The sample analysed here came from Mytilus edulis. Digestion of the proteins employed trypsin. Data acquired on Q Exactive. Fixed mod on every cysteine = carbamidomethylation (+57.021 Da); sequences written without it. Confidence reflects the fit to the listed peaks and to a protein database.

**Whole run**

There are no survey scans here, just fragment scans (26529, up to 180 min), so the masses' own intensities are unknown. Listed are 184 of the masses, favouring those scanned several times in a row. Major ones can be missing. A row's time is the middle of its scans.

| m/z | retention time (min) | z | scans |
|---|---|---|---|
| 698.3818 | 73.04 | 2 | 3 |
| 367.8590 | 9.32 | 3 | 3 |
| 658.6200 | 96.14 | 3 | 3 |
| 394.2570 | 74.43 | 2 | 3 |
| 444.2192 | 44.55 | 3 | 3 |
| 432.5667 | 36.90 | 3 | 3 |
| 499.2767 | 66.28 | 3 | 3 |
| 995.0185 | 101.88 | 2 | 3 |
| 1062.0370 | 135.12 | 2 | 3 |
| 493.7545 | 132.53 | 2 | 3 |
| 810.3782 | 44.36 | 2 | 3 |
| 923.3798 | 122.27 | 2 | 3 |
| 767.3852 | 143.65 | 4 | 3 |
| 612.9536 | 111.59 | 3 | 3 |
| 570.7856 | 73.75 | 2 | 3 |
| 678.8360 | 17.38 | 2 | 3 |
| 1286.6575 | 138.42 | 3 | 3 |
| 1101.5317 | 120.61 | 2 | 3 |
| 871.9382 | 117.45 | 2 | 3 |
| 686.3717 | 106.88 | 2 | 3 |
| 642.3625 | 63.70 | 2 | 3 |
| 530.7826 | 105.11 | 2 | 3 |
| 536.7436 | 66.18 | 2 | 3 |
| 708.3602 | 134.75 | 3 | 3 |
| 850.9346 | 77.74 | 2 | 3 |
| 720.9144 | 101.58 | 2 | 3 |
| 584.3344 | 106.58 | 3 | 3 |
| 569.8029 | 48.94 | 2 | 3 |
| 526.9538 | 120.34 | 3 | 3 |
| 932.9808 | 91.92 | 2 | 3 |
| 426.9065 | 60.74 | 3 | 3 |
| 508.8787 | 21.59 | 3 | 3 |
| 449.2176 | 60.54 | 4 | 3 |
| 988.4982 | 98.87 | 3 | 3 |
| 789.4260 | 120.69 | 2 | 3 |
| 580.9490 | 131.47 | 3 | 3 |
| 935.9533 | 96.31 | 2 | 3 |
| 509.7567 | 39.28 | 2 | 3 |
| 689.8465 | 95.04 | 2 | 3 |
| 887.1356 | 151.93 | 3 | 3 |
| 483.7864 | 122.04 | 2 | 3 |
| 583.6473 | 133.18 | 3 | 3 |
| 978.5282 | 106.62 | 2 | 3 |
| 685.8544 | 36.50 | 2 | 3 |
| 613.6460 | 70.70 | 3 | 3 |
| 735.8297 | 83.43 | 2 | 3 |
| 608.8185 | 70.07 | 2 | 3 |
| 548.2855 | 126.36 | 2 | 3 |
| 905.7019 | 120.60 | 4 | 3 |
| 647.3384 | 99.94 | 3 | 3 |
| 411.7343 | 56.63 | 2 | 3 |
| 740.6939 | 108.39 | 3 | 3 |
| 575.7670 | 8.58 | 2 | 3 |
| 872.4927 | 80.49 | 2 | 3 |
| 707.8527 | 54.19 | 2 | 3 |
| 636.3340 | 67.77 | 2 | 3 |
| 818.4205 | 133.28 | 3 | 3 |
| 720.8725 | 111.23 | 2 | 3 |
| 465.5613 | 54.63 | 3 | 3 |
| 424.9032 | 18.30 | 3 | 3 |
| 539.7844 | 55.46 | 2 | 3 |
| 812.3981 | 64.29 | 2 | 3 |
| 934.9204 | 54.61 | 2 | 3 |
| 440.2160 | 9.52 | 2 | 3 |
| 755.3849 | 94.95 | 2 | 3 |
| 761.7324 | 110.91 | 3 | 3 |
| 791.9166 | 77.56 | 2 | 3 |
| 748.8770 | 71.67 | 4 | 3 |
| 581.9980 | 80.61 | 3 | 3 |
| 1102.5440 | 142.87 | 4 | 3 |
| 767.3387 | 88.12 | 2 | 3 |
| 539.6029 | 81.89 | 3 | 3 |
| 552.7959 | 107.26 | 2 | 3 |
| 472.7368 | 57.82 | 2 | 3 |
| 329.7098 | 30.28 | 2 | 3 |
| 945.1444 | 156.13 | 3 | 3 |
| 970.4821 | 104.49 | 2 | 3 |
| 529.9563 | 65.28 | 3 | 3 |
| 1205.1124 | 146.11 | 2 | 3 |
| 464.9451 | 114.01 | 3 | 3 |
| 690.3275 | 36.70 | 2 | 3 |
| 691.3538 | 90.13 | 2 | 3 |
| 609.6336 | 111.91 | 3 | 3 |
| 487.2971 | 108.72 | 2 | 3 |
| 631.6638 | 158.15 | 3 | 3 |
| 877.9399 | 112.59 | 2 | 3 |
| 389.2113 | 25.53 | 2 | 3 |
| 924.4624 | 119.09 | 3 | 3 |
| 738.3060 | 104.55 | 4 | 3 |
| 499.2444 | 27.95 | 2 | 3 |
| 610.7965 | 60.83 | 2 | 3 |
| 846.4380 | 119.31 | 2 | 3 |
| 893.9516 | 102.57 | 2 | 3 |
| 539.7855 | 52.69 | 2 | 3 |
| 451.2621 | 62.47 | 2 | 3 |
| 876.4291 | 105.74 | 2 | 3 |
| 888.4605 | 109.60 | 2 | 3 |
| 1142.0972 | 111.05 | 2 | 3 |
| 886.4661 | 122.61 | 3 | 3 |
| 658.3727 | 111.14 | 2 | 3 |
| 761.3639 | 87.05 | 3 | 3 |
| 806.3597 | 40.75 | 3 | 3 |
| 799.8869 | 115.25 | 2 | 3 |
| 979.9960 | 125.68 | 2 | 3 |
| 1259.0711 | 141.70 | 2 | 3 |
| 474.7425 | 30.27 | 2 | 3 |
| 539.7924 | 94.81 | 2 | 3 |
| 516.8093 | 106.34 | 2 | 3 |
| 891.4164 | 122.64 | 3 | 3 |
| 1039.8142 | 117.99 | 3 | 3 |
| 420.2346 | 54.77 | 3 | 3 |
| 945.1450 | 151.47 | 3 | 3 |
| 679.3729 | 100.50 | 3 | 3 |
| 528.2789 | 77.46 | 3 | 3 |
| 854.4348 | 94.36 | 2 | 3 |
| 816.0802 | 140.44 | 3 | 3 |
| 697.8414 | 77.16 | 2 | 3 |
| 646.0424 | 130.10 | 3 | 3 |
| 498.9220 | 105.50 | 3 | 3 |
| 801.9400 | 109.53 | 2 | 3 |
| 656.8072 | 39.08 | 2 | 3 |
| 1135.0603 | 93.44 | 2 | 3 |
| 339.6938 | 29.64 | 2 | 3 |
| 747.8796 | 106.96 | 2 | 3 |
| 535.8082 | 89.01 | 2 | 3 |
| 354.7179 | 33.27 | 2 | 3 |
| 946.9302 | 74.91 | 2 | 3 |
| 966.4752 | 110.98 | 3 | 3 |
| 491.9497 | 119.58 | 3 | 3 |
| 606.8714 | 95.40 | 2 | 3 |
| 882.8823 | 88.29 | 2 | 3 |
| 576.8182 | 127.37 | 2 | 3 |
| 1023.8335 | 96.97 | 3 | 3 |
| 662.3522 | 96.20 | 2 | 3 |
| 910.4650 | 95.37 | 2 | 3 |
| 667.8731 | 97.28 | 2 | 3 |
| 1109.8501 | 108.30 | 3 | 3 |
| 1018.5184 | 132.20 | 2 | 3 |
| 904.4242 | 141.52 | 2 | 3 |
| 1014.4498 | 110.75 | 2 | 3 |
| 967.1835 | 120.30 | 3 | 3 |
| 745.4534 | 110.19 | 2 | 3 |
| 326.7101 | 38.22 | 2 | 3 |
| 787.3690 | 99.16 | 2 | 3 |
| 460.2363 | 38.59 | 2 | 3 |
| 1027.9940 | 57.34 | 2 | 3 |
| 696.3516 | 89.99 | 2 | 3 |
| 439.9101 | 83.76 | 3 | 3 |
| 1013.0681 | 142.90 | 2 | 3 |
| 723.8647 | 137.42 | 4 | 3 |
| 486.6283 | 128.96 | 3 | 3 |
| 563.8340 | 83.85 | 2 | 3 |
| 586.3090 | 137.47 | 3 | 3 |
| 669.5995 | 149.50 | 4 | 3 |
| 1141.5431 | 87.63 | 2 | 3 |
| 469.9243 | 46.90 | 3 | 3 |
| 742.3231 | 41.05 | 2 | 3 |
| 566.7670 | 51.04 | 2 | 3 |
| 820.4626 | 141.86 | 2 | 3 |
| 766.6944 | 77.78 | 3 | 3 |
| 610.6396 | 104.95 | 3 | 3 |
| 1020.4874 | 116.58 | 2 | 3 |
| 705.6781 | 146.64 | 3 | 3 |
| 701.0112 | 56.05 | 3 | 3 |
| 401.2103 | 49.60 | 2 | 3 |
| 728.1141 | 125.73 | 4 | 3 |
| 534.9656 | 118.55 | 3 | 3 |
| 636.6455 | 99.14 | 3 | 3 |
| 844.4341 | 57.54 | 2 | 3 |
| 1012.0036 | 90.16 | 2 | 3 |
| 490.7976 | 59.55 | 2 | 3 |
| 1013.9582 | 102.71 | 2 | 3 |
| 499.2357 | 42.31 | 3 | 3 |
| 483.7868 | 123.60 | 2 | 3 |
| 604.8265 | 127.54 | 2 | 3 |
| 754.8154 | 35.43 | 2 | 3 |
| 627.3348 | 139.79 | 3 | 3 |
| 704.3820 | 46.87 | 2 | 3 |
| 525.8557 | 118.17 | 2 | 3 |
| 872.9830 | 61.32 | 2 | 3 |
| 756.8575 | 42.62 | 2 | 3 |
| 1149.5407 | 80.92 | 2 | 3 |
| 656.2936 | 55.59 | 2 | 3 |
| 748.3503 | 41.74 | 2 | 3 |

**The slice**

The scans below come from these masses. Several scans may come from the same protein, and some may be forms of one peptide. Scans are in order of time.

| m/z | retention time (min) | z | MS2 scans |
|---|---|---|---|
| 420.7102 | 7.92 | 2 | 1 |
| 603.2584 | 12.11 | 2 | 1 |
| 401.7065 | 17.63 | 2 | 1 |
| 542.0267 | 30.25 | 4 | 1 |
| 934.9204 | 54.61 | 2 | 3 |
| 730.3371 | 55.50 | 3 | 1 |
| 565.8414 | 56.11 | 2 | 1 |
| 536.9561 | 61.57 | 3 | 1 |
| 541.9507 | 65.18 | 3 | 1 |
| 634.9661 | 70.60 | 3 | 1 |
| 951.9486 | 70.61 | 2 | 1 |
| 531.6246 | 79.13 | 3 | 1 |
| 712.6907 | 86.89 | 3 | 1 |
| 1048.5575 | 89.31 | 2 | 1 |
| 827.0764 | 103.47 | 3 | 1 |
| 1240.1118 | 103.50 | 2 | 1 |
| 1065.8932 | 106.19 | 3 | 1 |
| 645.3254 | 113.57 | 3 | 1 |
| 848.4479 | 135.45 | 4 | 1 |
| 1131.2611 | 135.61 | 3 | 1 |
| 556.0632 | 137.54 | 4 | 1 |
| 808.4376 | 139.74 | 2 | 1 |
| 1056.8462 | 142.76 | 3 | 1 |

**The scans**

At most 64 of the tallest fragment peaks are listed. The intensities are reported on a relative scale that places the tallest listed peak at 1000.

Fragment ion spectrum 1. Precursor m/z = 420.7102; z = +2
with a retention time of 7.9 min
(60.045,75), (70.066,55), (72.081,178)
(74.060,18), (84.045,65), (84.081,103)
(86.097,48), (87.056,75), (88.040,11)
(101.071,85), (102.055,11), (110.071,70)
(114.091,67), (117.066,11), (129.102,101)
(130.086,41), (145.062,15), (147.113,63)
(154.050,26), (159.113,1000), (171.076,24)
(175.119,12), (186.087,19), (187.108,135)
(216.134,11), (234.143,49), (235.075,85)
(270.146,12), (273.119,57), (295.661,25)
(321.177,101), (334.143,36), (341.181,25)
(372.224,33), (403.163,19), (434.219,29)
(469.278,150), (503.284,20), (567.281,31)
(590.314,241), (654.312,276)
Best match: SVSM(ox)VSSK - 99%
Source protein: TLN (MEDL_3174, A0A8S3Q0V7)
Peaks accounted for:
a1: 60.045
immonium V: 72.081
immonium K-NH3: 84.081
y1-H2O: 129.102
y1-NH3: 130.086
y1: 147.113
a2: 159.113
b2: 187.108
y2-H2O: 216.134
y2: 234.143
int. SM(ox): 235.075
y3: 321.177
int. VSM(ox): 334.143
b4-H2O: 403.163
y5-CH4SO: 503.284
y5: 567.281
y6-CH4SO: 590.314
y6: 654.312

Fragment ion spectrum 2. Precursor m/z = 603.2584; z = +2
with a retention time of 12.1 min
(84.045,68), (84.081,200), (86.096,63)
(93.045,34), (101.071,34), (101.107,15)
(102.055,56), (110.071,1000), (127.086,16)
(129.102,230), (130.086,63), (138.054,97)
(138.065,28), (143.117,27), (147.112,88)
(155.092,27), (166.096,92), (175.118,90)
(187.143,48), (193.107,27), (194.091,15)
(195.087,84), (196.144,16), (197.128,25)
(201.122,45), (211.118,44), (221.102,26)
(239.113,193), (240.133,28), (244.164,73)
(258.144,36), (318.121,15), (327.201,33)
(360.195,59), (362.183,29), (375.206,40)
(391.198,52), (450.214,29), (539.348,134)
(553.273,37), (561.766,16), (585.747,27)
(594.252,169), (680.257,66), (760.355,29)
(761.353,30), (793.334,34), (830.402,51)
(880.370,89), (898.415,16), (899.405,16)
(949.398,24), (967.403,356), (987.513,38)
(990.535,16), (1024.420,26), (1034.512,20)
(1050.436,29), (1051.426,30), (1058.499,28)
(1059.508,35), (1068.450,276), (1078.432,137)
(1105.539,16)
Best match: HTSSLCNACR - 99%
Source protein: TLN (MEDL_3174, A0A8S3Q0V7)
Peaks accounted for:
immonium L/I: 86.096
immonium H: 110.071
y1: 175.118
int. SL: 201.122
a2: 211.118
b2-H2O: 221.102
b2: 239.113
y2-NH3: 318.121
p-H2O++: 594.252
y5: 680.257
y6: 793.334
y7: 880.370
y8-H2O: 949.398
y8: 967.403
y9-H2O: 1050.436
y9-NH3: 1051.426
y9: 1068.450

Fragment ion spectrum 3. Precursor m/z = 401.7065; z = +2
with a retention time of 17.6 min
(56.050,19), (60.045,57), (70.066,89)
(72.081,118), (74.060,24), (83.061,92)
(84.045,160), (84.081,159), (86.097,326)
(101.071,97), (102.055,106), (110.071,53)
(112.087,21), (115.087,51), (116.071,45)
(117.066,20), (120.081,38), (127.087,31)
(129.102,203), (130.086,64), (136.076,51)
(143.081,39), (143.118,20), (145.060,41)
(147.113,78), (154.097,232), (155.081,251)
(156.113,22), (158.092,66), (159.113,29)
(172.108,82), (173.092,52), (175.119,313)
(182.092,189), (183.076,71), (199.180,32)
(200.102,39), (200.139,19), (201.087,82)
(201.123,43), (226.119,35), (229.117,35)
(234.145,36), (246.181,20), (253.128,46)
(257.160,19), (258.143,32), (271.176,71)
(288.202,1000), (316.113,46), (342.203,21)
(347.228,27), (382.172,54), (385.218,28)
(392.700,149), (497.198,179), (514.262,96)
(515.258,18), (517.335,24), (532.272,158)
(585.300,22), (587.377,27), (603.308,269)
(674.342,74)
Best match: QAAEDLR - 99%
Source protein: TLN (MEDL_3174, A0A8S3Q0V7)
Peaks accounted for:
immonium E-H2O: 84.045
immonium L/I: 86.097
a1: 101.071
immonium E: 102.055
immonium R-NH3: 112.087
int. AA-CO: 115.087
int. AA: 143.081
y1-NH3: 158.092
a2: 172.108
int. AE-CO: 173.092
y1: 175.119
b2-H2O: 182.092
b2-NH3: 183.076
b2: 200.102
int. AE: 201.087
int. DL-CO: 201.123
int. DL: 229.117
b3-H2O: 253.128
y2-NH3: 271.176
y2: 288.202
int. AED: 316.113
b4-H2O: 382.172
y3-H2O: 385.218
p-H2O++: 392.700
b5-H2O: 497.198
y4-H2O: 514.262
y4: 532.272
y5-H2O: 585.300
y5: 603.308
y6: 674.342

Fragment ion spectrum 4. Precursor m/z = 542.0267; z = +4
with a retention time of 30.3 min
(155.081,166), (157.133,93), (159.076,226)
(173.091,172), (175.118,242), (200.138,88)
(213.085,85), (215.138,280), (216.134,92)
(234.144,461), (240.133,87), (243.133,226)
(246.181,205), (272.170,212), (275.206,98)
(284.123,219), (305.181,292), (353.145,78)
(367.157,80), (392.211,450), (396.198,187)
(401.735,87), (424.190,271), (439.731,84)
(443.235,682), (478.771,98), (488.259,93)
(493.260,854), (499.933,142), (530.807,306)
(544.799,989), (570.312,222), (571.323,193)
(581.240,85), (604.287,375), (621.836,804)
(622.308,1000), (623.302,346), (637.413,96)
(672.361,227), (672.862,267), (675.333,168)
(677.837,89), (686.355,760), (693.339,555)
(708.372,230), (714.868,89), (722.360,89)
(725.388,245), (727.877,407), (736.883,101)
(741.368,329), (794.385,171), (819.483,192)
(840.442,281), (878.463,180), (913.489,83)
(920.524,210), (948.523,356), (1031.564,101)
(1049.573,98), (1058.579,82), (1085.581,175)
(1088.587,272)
Best match: SAQHGQLRPLPGETAE(me)SSASK - 35% or other - 65%
Source protein: TLN (MEDL_3174, A0A8S3Q0V7), if the peptide is right
Peaks accounted for:
int. PG: 155.081
b2: 159.076
int. TA: 173.091
y2-H2O: 216.134
y2: 234.144
int. PGE: 284.123
y3: 305.181
y4: 392.211
a4: 396.198
b4: 424.190
b8++: 439.731
b9++: 488.259
b10++: 544.799
y6-H2O: 604.287
b12++: 621.836
y6: 622.308
y7-H2O: 675.333
b13-NH3++: 677.837
b13++: 686.355
y7: 693.339
b7: 722.360
b14-H2O++: 727.877
b14++: 736.883
y8: 794.385
b8: 878.463
b10: 1088.587

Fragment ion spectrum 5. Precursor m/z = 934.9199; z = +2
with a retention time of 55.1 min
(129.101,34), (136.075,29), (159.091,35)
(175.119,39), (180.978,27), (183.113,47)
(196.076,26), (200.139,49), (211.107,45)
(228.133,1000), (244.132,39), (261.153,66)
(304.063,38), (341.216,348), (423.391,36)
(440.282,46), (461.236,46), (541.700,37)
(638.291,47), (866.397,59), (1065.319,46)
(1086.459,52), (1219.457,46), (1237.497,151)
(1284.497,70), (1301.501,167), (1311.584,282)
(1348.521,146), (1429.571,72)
Best match: unknown

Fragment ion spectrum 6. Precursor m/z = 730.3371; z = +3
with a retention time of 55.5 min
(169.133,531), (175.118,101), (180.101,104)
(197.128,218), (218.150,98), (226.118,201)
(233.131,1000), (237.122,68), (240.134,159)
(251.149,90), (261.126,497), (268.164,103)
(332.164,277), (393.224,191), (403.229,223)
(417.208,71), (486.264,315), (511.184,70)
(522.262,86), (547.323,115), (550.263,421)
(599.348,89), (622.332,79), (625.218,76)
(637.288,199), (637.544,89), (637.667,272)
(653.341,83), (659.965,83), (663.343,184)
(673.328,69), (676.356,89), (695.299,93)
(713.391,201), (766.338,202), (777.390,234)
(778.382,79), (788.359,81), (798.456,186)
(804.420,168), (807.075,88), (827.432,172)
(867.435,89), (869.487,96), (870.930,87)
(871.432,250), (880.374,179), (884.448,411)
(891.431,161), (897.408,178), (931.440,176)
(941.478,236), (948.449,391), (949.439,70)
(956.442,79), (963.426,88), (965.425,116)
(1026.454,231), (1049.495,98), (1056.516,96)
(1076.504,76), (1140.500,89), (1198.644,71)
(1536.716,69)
Best match: M(ox)LAALHEDENTGNNLM(ox)NAAK - 99%
Source protein: TLN (MEDL_3174, A0A8S3Q0V7)
Peaks accounted for:
b2-CH4SO: 197.128
y2: 218.150
a2: 233.131
int. LH: 251.149
b2: 261.126
b3-CH4SO: 268.164
b3: 332.164
int. AALH: 393.224
y4: 403.229
y5-CH4SO: 486.264
y5: 550.263
y6-CH4SO: 599.348
b6: 653.341
y6: 663.343
y13-H2O++: 695.299
y7-CH4SO: 713.391
y7: 777.390
y8-CH4SO: 827.432
y8: 891.431
b8: 897.408
y9-NH3: 931.440
y9: 948.449
b9: 1026.454
y10: 1049.495
b10: 1140.500

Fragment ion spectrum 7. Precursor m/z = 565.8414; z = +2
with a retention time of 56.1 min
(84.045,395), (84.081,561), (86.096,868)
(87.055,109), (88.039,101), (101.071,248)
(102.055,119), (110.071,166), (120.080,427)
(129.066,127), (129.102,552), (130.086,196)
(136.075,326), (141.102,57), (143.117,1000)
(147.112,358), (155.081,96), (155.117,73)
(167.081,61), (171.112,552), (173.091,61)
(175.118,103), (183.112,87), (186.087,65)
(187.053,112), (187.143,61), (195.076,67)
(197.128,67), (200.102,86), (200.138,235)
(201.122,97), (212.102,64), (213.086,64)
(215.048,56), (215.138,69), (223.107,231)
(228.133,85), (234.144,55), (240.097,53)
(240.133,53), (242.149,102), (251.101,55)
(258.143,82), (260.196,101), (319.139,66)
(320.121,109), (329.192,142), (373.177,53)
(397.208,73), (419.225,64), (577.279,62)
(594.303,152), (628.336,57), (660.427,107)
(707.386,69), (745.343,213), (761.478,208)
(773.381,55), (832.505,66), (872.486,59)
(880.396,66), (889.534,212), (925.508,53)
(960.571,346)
Best match: AVAGATSTLVLK - 99%
Source protein: TLN (MEDL_3174, A0A8S3Q0V7)
Peaks accounted for:
immonium K-NH3: 84.081
immonium L/I: 86.096
y1-H2O: 129.102
y1-NH3: 130.086
a2: 143.117
y1: 147.112
b2: 171.112
int. AGA: 200.102
int. VAG: 228.133
b3: 242.149
y2: 260.196
y6: 660.427
y7: 761.478
y8: 832.505
y9: 889.534
y10: 960.571

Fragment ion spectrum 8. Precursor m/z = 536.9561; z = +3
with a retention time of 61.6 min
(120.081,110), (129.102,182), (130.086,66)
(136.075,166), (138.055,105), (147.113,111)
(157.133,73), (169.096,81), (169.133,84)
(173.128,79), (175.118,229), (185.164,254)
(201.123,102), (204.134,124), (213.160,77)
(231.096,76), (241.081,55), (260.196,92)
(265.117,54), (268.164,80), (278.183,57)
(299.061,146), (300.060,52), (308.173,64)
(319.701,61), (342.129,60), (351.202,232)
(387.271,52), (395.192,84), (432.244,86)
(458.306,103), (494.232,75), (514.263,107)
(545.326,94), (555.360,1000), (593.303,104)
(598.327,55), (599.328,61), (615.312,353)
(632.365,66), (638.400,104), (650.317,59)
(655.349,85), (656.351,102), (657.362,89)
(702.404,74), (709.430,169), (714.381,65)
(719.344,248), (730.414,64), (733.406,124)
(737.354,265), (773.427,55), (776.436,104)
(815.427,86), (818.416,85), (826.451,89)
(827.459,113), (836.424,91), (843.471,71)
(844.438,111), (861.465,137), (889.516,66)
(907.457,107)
Best match: IGHADVGSVAM(ox)PAVLR - 99%
Source protein: TLN (MEDL_3174, A0A8S3Q0V7)
Peaks accounted for:
y1: 175.118
int. PAV: 268.164
y5++: 278.183
b3: 308.173
y3: 387.271
y4: 458.306
b5: 494.232
y5: 555.360
b6: 593.303
y6-CH4SO: 638.400
b7: 650.317
y6: 702.404
y7-CH4SO: 709.430
b8-H2O: 719.344
b8: 737.354
y7: 773.427
b9-H2O: 818.416
b9: 836.424
b10: 907.457

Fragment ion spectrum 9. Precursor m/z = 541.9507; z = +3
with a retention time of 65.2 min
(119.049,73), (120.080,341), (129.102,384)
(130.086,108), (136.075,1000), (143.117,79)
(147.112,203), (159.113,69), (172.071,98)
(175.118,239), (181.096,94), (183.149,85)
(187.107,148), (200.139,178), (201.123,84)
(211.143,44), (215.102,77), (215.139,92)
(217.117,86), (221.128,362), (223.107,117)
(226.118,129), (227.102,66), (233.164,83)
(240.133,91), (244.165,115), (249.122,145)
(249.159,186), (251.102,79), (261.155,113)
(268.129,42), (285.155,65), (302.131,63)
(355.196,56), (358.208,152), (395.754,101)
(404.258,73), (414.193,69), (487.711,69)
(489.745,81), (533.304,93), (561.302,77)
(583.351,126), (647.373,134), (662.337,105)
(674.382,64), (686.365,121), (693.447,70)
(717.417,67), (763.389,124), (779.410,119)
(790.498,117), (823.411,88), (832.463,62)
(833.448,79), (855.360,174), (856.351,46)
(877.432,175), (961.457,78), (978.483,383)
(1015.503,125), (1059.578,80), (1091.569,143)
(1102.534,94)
Best match: NGLTFITNTEETKR - 99%
Source protein: G-protein coupled receptors family 1 profile domain-containing protein (MEDL_12996, A0A8S3QZ07)
Peaks accounted for:
immonium F: 120.080
b2: 172.071
y1: 175.118
b3-NH3: 268.129
b3: 285.155
y3: 404.258
y8++: 489.745
y4: 533.304
y5: 662.337
y6: 763.389
y7: 877.432
y8-NH3: 961.457
y8: 978.483
y9: 1091.569

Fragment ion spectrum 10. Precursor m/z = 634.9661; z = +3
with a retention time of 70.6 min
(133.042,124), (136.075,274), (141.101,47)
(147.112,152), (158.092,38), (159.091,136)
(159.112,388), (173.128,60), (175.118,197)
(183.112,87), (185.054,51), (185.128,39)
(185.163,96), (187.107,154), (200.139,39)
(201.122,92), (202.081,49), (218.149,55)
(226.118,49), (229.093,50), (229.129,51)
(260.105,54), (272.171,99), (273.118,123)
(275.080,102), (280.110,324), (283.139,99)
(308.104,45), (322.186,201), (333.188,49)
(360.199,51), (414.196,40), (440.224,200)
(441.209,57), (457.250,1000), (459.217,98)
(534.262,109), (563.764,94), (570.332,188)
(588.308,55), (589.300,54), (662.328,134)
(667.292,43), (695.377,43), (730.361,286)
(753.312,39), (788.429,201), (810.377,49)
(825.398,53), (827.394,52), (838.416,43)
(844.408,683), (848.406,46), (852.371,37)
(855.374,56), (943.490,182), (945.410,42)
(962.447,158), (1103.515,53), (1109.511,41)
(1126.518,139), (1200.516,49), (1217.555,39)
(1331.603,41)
Best match: SVSNALNNCVNCLPGQR - 99%
Source protein: TLN (MEDL_3174, A0A8S3Q0V7)
Peaks accounted for:
immonium C(cam): 133.042
y1-NH3: 158.092
a2: 159.112
y1: 175.118
int. AL: 185.128
b2: 187.107
int. SN: 202.081
int. NN: 229.093
y4++: 229.129
int. CV: 260.105
int. SNA: 273.118
int. NC: 275.080
int. PGQ: 283.139
y3: 360.199
y7-NH3++: 414.196
y4-NH3: 440.224
b5-H2O: 441.209
y4: 457.250
b5: 459.217
y5: 570.332
y6: 730.361
y7-NH3: 827.394
y7: 844.408
y8: 943.490
y9: 1103.515
y10-NH3: 1200.516
y10: 1217.555
y11: 1331.603

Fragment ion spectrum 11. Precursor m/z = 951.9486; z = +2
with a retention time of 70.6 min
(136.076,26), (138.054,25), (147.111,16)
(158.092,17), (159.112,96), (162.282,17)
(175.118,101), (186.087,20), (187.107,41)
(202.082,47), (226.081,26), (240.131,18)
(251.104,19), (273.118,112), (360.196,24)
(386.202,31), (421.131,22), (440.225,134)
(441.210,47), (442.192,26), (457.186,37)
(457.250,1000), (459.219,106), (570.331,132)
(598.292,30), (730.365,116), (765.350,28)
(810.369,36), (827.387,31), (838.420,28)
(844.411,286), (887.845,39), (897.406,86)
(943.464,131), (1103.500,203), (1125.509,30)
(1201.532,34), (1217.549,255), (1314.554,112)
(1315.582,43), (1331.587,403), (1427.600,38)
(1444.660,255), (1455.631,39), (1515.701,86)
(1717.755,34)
The same neutral mass as scan 10, at another charge and at about the same time. The peaks in common include that scan's y3, y4, y5, y6, y7, y9, y10 and y11.
Best match: SVSNALNNCVNCLPGQR - 99%
Source protein: TLN (MEDL_3174, A0A8S3Q0V7)
Peaks accounted for:
y1-NH3: 158.092
a2: 159.112
y1: 175.118
int. NA: 186.087
b2: 187.107
int. SN: 202.082
int. SNA: 273.118
y3: 360.196
int. SNAL: 386.202
y4-NH3: 440.225
b5-H2O: 441.210
b5-NH3: 442.192
y4: 457.250
b5: 459.219
y5: 570.331
y6: 730.365
y7-NH3: 827.387
y7: 844.411
y8: 943.464
y9: 1103.500
y10: 1217.549
y11-NH3: 1314.554
y11: 1331.587
y12: 1444.660
y13: 1515.701

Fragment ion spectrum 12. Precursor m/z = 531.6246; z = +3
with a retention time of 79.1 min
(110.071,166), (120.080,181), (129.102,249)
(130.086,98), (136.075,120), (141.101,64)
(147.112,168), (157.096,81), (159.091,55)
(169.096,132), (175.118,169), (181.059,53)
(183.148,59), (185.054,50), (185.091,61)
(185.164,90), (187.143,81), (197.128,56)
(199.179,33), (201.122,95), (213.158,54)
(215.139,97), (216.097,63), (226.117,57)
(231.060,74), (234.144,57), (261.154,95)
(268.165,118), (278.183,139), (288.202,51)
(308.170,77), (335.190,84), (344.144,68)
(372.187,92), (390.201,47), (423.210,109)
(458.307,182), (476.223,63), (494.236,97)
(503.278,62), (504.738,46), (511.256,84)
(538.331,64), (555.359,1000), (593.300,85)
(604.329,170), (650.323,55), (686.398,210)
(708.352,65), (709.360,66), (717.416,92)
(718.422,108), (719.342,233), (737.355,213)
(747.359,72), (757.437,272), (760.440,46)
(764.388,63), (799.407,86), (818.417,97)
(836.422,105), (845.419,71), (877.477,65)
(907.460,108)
Compared with scan 8, this peptide measures about 15.99 Da lighter. Recurring here: that scan's b7, b8, b9, b10, y1, y4, y5 and y5++. Shifted by that mass: scan 8's y6 to 686.398, y7 to 757.437.
Best match: IGHADVGSVAMPAVLR - 99%
Source protein: TLN (MEDL_3174, A0A8S3Q0V7)
Peaks accounted for:
immonium H: 110.071
int. VG-CO: 129.102
int. PA-CO: 141.101
int. VG: 157.096
int. PA: 169.096
y1: 175.118
int. VL-CO: 185.164
int. VL: 213.158
int. PAV: 268.165
y5++: 278.183
y2: 288.202
b3: 308.170
y6-NH3++: 335.190
y4: 458.307
b5-H2O: 476.223
b5: 494.236
y5-NH3: 538.331
y5: 555.359
b6: 593.300
b7: 650.323
y6: 686.398
a8: 709.360
b8-H2O: 719.342
b8: 737.355
y7: 757.437
b9-H2O: 818.417
b9: 836.422
b10: 907.460

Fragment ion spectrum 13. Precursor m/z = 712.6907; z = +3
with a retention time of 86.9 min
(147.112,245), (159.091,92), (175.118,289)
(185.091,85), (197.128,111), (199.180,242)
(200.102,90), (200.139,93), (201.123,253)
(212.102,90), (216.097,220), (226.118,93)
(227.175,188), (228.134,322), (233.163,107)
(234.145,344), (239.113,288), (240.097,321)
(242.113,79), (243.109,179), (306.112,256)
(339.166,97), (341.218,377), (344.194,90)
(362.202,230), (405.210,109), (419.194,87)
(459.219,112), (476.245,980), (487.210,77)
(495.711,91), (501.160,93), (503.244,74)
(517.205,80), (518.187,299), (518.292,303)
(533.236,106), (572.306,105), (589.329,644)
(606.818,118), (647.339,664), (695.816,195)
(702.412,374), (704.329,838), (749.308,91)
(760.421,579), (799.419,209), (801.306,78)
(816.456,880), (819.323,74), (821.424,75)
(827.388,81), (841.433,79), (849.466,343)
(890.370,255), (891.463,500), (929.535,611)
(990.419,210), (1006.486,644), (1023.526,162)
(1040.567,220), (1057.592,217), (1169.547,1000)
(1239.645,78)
Best match: ASM(ox)LNTDSATAQLNLINQSK - 99%
Source protein: TLN (MEDL_3174, A0A8S3Q0V7)
Peaks accounted for:
y1: 147.112
y2: 234.145
b3-CH4SO: 242.113
b3: 306.112
int. LNL: 341.218
y3-H2O: 344.194
y3: 362.202
b4: 419.194
y4-NH3: 459.219
y4: 476.245
b5: 533.236
y5-NH3: 572.306
y5: 589.329
y6: 702.412
b7: 749.308
y7: 816.456
b8-NH3: 819.323
y8: 929.535
b10-H2O: 990.419
y9-NH3: 1040.567
y9: 1057.592

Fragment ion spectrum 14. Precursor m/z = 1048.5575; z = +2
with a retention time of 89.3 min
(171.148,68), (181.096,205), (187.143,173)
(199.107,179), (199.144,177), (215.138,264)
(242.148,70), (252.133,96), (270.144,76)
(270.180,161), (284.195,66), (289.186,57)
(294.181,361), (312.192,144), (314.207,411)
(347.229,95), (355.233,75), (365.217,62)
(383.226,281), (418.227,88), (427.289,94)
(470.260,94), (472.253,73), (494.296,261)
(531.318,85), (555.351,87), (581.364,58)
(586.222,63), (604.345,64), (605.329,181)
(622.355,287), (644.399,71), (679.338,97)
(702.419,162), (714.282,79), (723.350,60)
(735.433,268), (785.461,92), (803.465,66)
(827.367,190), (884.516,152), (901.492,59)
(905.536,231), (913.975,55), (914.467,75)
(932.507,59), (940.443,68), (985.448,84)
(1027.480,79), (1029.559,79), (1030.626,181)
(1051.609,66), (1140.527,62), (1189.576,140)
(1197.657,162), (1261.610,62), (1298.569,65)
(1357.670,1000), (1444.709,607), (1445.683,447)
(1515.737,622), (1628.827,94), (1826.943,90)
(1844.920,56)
Best match: VVAPTIASPACQEQLIEAAK - 99%
Source protein: TLN (MEDL_3174, A0A8S3Q0V7)
Peaks accounted for:
a2: 171.148
b2: 199.144
int. APT-H2O: 252.133
int. APT: 270.144
b3: 270.180
y3: 289.186
int. PTI-H2O: 294.181
int. PTI: 312.192
int. QLI: 355.233
int. APTI: 383.226
y4: 418.227
int. PTIAS: 470.260
y5: 531.318
b6: 581.364
y6: 644.399
y12++: 679.338
int. PACQEQ: 714.282
y8: 901.492
y17++: 913.975
y9: 1029.559
y10: 1189.576
y12: 1357.670
y13: 1444.709
y14: 1515.737
y15: 1628.827
y17: 1826.943

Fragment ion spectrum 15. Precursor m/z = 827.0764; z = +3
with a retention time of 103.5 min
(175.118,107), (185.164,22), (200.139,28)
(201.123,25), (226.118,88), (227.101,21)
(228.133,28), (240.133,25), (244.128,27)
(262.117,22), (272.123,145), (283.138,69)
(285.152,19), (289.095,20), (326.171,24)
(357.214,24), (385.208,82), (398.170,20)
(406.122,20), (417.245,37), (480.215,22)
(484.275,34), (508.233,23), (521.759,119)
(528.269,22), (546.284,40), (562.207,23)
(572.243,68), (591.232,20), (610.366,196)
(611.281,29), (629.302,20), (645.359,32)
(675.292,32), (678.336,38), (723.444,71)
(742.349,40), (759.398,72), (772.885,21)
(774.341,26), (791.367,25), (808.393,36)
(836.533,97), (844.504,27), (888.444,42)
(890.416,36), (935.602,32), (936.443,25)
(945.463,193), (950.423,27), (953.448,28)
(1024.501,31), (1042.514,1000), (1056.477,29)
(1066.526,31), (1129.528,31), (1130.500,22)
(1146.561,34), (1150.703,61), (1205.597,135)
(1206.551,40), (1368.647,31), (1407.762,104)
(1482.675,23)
Best match: GDVLVTQNGLNYYPGENVEIER - 99%
Source protein: RP-L27 (MEDL_9869, A0A8S3QHF5)
Peaks accounted for:
y1: 175.118
int. LN-CO: 200.139
int. VT: 201.123
int. LN: 228.133
a3: 244.128
b3: 272.123
int. NGL: 285.152
a4: 357.214
b4: 385.208
y3: 417.245
b5: 484.275
y9++: 521.759
y4-H2O: 528.269
y4: 546.284
y5: 645.359
y6: 759.398
y7: 888.444
y8: 945.463
y9-H2O: 1024.501
y9: 1042.514
y11: 1368.647
y12: 1482.675

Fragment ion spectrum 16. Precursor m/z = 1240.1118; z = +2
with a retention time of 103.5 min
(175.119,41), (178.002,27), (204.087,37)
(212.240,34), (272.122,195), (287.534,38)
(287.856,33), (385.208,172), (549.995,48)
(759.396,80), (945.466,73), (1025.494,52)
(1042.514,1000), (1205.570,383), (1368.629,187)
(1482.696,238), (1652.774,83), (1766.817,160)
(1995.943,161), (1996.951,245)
Same neutral mass as scan 15, at another charge and at about the same time. Recurring here: scan 15's b3, b4, y1, y6, y8, y9, y11 and y12.
Best match: GDVLVTQNGLNYYPGENVEIER - 99%
Source protein: RP-L27 (MEDL_9869, A0A8S3QHF5)
Peaks accounted for:
y1: 175.119
b3: 272.122
b4: 385.208
y6: 759.396
y8: 945.466
y9-NH3: 1025.494
y9: 1042.514
y10: 1205.570
y11: 1368.629
y12: 1482.696
y14: 1652.774
y15: 1766.817
y17: 1995.943
y17 13C: 1996.951

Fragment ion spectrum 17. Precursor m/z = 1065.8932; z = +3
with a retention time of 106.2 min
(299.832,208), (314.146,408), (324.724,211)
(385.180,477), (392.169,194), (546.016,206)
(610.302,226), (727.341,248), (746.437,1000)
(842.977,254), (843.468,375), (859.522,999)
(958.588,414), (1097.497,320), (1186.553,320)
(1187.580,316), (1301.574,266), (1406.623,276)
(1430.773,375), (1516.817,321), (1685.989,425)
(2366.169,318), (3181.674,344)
Best match: ANQAIQLACQNLANPASSQQQVLSAATVVAK selected as M+1 - 35% or ANQAIQLACQNLANPASSQ(deam)QQVLSAATVVAK - 10% or ANQAIQLACQNLANPASSQQ(deam)QVLSAATVVAK - 5% or ANQAIQLACQNLANPASSQQQ(deam)VLSAATVVAK - 5% or other - 45%
Source protein: TLN (MEDL_3174, A0A8S3Q0V7), if the peptide is right
Peaks accounted for under the best match:
b3: 314.146
b4: 385.180
y8: 746.437
y9: 859.522
y10: 958.588
y15: 1516.817

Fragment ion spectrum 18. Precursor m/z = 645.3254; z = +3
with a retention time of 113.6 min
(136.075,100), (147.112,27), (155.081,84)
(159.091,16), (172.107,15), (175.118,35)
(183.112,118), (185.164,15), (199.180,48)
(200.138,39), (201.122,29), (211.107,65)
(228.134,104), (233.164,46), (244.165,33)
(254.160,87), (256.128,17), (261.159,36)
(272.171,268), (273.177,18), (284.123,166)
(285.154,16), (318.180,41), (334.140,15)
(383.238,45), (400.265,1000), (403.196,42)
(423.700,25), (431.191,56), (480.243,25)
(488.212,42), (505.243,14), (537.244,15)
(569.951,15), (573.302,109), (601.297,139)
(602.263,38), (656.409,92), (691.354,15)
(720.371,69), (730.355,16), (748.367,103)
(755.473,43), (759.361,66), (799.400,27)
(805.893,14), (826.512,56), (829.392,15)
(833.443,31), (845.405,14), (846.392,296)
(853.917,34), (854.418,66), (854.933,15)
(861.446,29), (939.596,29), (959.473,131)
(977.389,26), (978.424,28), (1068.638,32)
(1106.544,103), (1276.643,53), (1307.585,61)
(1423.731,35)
Best match: INPGEFGLFLSDEDPRK - 99%
Source protein: TLN (MEDL_3174, A0A8S3Q0V7)
Peaks accounted for:
y1: 147.112
int. PG: 155.081
int. LS-H2O: 183.112
a2: 200.138
int. LS: 201.122
b2-NH3: 211.107
b2: 228.134
int. LF-CO: 233.164
int. PR: 254.160
int. LF: 261.159
int. PGE: 284.123
int. FGL: 318.180
int. GEF: 334.140
y3-NH3: 383.238
y3: 400.265
y7++: 423.700
int. PGEF: 431.191
y8++: 480.243
int. PGEFG: 488.212
int. PGEFGL: 601.297
y6: 759.361
y15-NH3++: 845.405
y7: 846.392
y15++: 853.917
y15++ 13C: 854.418
y8: 959.473
y9: 1106.544
y11: 1276.643

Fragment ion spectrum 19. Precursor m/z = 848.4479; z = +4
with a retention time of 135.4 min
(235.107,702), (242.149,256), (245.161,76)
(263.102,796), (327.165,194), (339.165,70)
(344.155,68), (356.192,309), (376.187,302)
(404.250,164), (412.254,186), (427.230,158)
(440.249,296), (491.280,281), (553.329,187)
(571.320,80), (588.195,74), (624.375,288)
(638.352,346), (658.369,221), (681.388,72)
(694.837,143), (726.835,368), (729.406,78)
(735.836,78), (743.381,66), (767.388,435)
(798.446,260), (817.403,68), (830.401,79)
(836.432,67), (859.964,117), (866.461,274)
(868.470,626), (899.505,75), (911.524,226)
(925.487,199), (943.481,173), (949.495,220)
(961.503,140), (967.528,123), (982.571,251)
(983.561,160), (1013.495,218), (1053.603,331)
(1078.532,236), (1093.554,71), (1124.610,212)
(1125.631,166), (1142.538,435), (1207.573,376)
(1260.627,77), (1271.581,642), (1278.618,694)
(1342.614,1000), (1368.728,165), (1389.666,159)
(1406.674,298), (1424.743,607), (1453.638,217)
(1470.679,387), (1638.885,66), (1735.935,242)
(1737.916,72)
Best match: DFIQPASALIAASNAANPTIGDQAAALNLSHTVK - 90%
Source protein: TLN (MEDL_3174, A0A8S3Q0V7)
Peaks accounted for:
a2: 235.107
b2: 263.102
int. PASA: 327.165
int. AASN: 344.155
b3: 376.187
int. ALNL: 412.254
int. PASAL: 440.249
y5: 571.320
y7: 798.446
b8: 830.401
y17-NH3++: 859.964
y17++: 868.470
y8: 911.524
y18++: 925.487
b9: 943.481
y9: 982.571
y10: 1053.603
y14: 1424.743
y16: 1638.885
y17: 1735.935

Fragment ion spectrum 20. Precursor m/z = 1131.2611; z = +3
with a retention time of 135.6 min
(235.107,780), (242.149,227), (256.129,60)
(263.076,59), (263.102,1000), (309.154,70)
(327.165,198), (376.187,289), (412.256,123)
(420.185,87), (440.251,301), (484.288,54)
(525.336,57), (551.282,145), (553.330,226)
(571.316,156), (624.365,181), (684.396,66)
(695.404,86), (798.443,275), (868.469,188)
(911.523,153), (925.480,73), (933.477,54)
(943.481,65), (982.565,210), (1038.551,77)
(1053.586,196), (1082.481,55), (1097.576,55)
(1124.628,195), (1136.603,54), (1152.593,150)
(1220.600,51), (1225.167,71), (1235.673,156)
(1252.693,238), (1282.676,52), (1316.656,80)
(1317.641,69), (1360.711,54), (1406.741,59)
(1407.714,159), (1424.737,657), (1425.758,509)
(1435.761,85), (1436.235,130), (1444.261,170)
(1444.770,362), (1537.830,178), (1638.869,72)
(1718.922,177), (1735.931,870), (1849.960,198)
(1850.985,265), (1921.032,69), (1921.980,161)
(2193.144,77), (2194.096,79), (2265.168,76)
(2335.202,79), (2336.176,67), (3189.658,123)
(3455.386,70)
Best match: DFIQPASALIAASN(deam)AANPTIGDQAAALNLSHTVK - 40% or DFIQPASALIAASNAAN(deam)PTIGDQAAALNLSHTVK - 35% or DFIQPASALIAASNAANPTIGDQAAALNLSHTVK selected as M+1 - 20%
Source protein: TLN (MEDL_3174, A0A8S3Q0V7)
Peaks accounted for under the best match:
a2: 235.107
int. IQ: 242.149
int. PAS: 256.129
b2: 263.102
int. PASA: 327.165
b3: 376.187
int. ALNL: 412.256
int. PASAL: 440.251
y4: 484.288
int. PASALI: 553.330
y5: 571.316
y6: 684.396
y7: 798.443
y17++: 868.469
y8: 911.523
y18++: 925.480
b9: 943.481
y9: 982.565
b10-H2O: 1038.551
y10: 1053.586
y22++: 1097.576
y11: 1124.628
y12-NH3: 1235.673
y12: 1252.693
y28++: 1360.711
y14-H2O: 1406.741
y14-NH3: 1407.714
y14: 1424.737
y30-H2O++: 1435.761
y30-NH3++: 1436.235
y30++: 1444.770
y15: 1537.830
y16: 1638.869
y17-NH3: 1718.922
y17: 1735.931
y18: 1849.960
y19: 1921.032
y22: 2194.096
y23: 2265.168
y24: 2336.176

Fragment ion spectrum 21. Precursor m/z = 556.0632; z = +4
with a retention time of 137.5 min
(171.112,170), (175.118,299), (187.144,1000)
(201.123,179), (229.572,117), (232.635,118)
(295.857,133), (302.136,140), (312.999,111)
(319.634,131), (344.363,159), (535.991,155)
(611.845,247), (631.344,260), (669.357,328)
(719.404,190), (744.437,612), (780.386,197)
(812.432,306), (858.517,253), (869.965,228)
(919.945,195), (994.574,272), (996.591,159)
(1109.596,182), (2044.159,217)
Best match: TLGLVDSVVDIDHLLQEAKR - 90%
Source protein: THAP9 (MEDL_64428, A0A8S3V5G2)
Peaks accounted for:
int. LG: 171.112
y1: 175.118
a2: 187.144
y10++: 611.845
y5: 631.344
y11++: 669.357
y6: 744.437
y8: 994.574
y9: 1109.596

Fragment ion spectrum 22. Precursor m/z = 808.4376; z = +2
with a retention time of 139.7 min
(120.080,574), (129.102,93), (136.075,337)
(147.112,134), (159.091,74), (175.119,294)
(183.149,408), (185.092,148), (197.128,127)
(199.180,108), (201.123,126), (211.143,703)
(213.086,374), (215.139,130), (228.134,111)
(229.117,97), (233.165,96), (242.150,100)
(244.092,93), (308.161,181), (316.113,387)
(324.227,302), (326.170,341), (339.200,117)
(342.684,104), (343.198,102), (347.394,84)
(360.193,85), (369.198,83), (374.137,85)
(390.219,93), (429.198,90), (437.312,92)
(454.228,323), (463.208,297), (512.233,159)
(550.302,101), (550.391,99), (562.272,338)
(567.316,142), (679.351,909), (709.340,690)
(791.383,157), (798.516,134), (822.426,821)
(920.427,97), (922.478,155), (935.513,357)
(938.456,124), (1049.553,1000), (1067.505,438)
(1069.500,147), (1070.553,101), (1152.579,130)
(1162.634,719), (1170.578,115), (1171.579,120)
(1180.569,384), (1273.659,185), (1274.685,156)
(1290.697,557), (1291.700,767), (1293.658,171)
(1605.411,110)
Best match: DPIQLNLLFVQCR - 99%
Source protein: TLN (MEDL_3174, A0A8S3Q0V7)
Peaks accounted for:
immonium F: 120.080
y1: 175.119
a2: 185.092
b2: 213.086
int. LN: 228.134
int. IQ: 242.150
b3-H2O: 308.161
b3: 326.170
int. PIQ: 339.200
b4: 454.228
y3: 463.208
y4: 562.272
b5: 567.316
y5: 709.340
y6: 822.426
y7: 935.513
y8: 1049.553
y9: 1162.634
y10-NH3: 1273.659
y10: 1290.697
y10 13C: 1291.700
Probable co-eluting peptide: LPLIIEFTQESAQK, 2+, precursor 808.95. Ions: y1 147.112, b2 211.143, b3 324.227, b4 437.312, y7 791.383, y8 938.456, y9 1067.505, y11 1293.658

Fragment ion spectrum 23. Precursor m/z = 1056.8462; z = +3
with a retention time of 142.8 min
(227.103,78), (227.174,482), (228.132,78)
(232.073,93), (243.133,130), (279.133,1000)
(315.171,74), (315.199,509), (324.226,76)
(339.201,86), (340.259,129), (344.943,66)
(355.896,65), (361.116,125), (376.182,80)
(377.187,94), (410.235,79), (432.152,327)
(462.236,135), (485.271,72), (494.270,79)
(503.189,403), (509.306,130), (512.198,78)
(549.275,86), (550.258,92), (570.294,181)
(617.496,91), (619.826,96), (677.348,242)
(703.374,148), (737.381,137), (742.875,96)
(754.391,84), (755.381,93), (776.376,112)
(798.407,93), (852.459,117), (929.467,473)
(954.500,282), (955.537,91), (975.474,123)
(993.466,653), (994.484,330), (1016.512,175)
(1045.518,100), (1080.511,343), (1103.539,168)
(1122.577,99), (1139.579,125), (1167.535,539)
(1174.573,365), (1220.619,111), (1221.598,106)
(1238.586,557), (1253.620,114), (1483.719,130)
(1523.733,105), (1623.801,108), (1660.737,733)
Best match: CAEAAKPLINAVDELSTFASSPEFASM(ox)PAK - 99%
Source protein: TLN (MEDL_3174, A0A8S3Q0V7)
Peaks accounted for:
int. PE: 227.103
int. LI: 227.174
int. IN: 228.132
b2: 232.073
int. EL: 243.133
y3: 315.199
int. PLI: 324.226
b3: 361.116
b4: 432.152
y4: 462.236
y5-CH4SO: 485.271
b5: 503.189
int. PLINA: 509.306
y5: 549.275
b11++: 570.294
b12++: 619.826
b13++: 677.348
y7-CH4SO: 703.374
b15++: 798.407
y9-CH4SO: 929.467
b9: 954.500
y9-H2O: 975.474
y9: 993.466
y10: 1080.511
b11: 1139.579
y11: 1167.535
y12-CH4SO: 1174.573
b12-H2O: 1220.619
y12: 1238.586

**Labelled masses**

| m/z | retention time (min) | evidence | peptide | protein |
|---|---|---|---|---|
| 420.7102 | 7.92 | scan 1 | SVSM(ox)VSSK | TLN (A0A8S3Q0V7) |
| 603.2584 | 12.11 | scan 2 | HTSSLCNACR | TLN (A0A8S3Q0V7) |
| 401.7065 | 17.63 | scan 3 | QAAEDLR | TLN (A0A8S3Q0V7) |
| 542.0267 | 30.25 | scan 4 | SAQHGQLRPLPGETAE(me)SSASK (only a guess) | TLN (A0A8S3Q0V7), if the peptide is right |
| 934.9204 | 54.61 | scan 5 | unassigned | - |
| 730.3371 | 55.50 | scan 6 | M(ox)LAALHEDENTGNNLM(ox)NAAK | TLN (A0A8S3Q0V7) |
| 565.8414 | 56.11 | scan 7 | AVAGATSTLVLK | TLN (A0A8S3Q0V7) |
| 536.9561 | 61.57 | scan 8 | IGHADVGSVAM(ox)PAVLR | TLN (A0A8S3Q0V7) |
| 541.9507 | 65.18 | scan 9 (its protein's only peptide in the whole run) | NGLTFITNTEETKR | G-protein coupled receptors family 1 profile domain-containing protein (A0A8S3QZ07) (rests on one peptide) |
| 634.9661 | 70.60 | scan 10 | SVSNALNNCVNCLPGQR | TLN (A0A8S3Q0V7) |
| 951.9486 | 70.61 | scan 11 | SVSNALNNCVNCLPGQR | TLN (A0A8S3Q0V7) |
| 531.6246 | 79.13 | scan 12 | IGHADVGSVAMPAVLR | TLN (A0A8S3Q0V7) |
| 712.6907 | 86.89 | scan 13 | ASM(ox)LNTDSATAQLNLINQSK | TLN (A0A8S3Q0V7) |
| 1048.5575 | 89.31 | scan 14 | VVAPTIASPACQEQLIEAAK | TLN (A0A8S3Q0V7) |
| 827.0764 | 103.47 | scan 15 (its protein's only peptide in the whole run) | GDVLVTQNGLNYYPGENVEIER | RP-L27 (A0A8S3QHF5) (rests on one peptide) |
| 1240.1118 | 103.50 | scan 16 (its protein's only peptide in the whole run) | GDVLVTQNGLNYYPGENVEIER | RP-L27 (A0A8S3QHF5) (rests on one peptide) |
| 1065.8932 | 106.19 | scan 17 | ANQAIQLACQNLANPASSQQQVLSAATVVAK selected as M+1 (only a guess) | TLN (A0A8S3Q0V7), if the peptide is right |
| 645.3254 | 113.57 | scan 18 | INPGEFGLFLSDEDPRK | TLN (A0A8S3Q0V7) |
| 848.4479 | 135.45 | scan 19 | DFIQPASALIAASNAANPTIGDQAAALNLSHTVK | TLN (A0A8S3Q0V7) |
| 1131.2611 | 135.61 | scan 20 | DFIQPASALIAASN(deam)AANPTIGDQAAALNLSHTVK (modification uncertain) | TLN (A0A8S3Q0V7) |
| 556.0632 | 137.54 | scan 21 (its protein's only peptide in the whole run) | TLGLVDSVVDIDHLLQEAKR | THAP9 (A0A8S3V5G2) (rests on one peptide) |
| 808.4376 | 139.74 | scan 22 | DPIQLNLLFVQCR | TLN (A0A8S3Q0V7) |
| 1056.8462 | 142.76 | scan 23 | CAEAAKPLINAVDELSTFASSPEFASM(ox)PAK | TLN (A0A8S3Q0V7) |

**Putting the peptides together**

- Scans 1, 2, 3, 6, 7, 8, 10, 11, 12, 13, 14, 18, 19, 20, 22 and 23: 13 peptides of TLN (MEDL_3174, A0A8S3Q0V7). These scans cover residues 46-62, 211-223, 389-404, 552-571, 633-644, 661-680, 787-793, 866-919, 1085-1101, 1201-1208, 1476-1485 and 1533-1562 of its 1574 residues. Scans 4 and 17 may belong here too.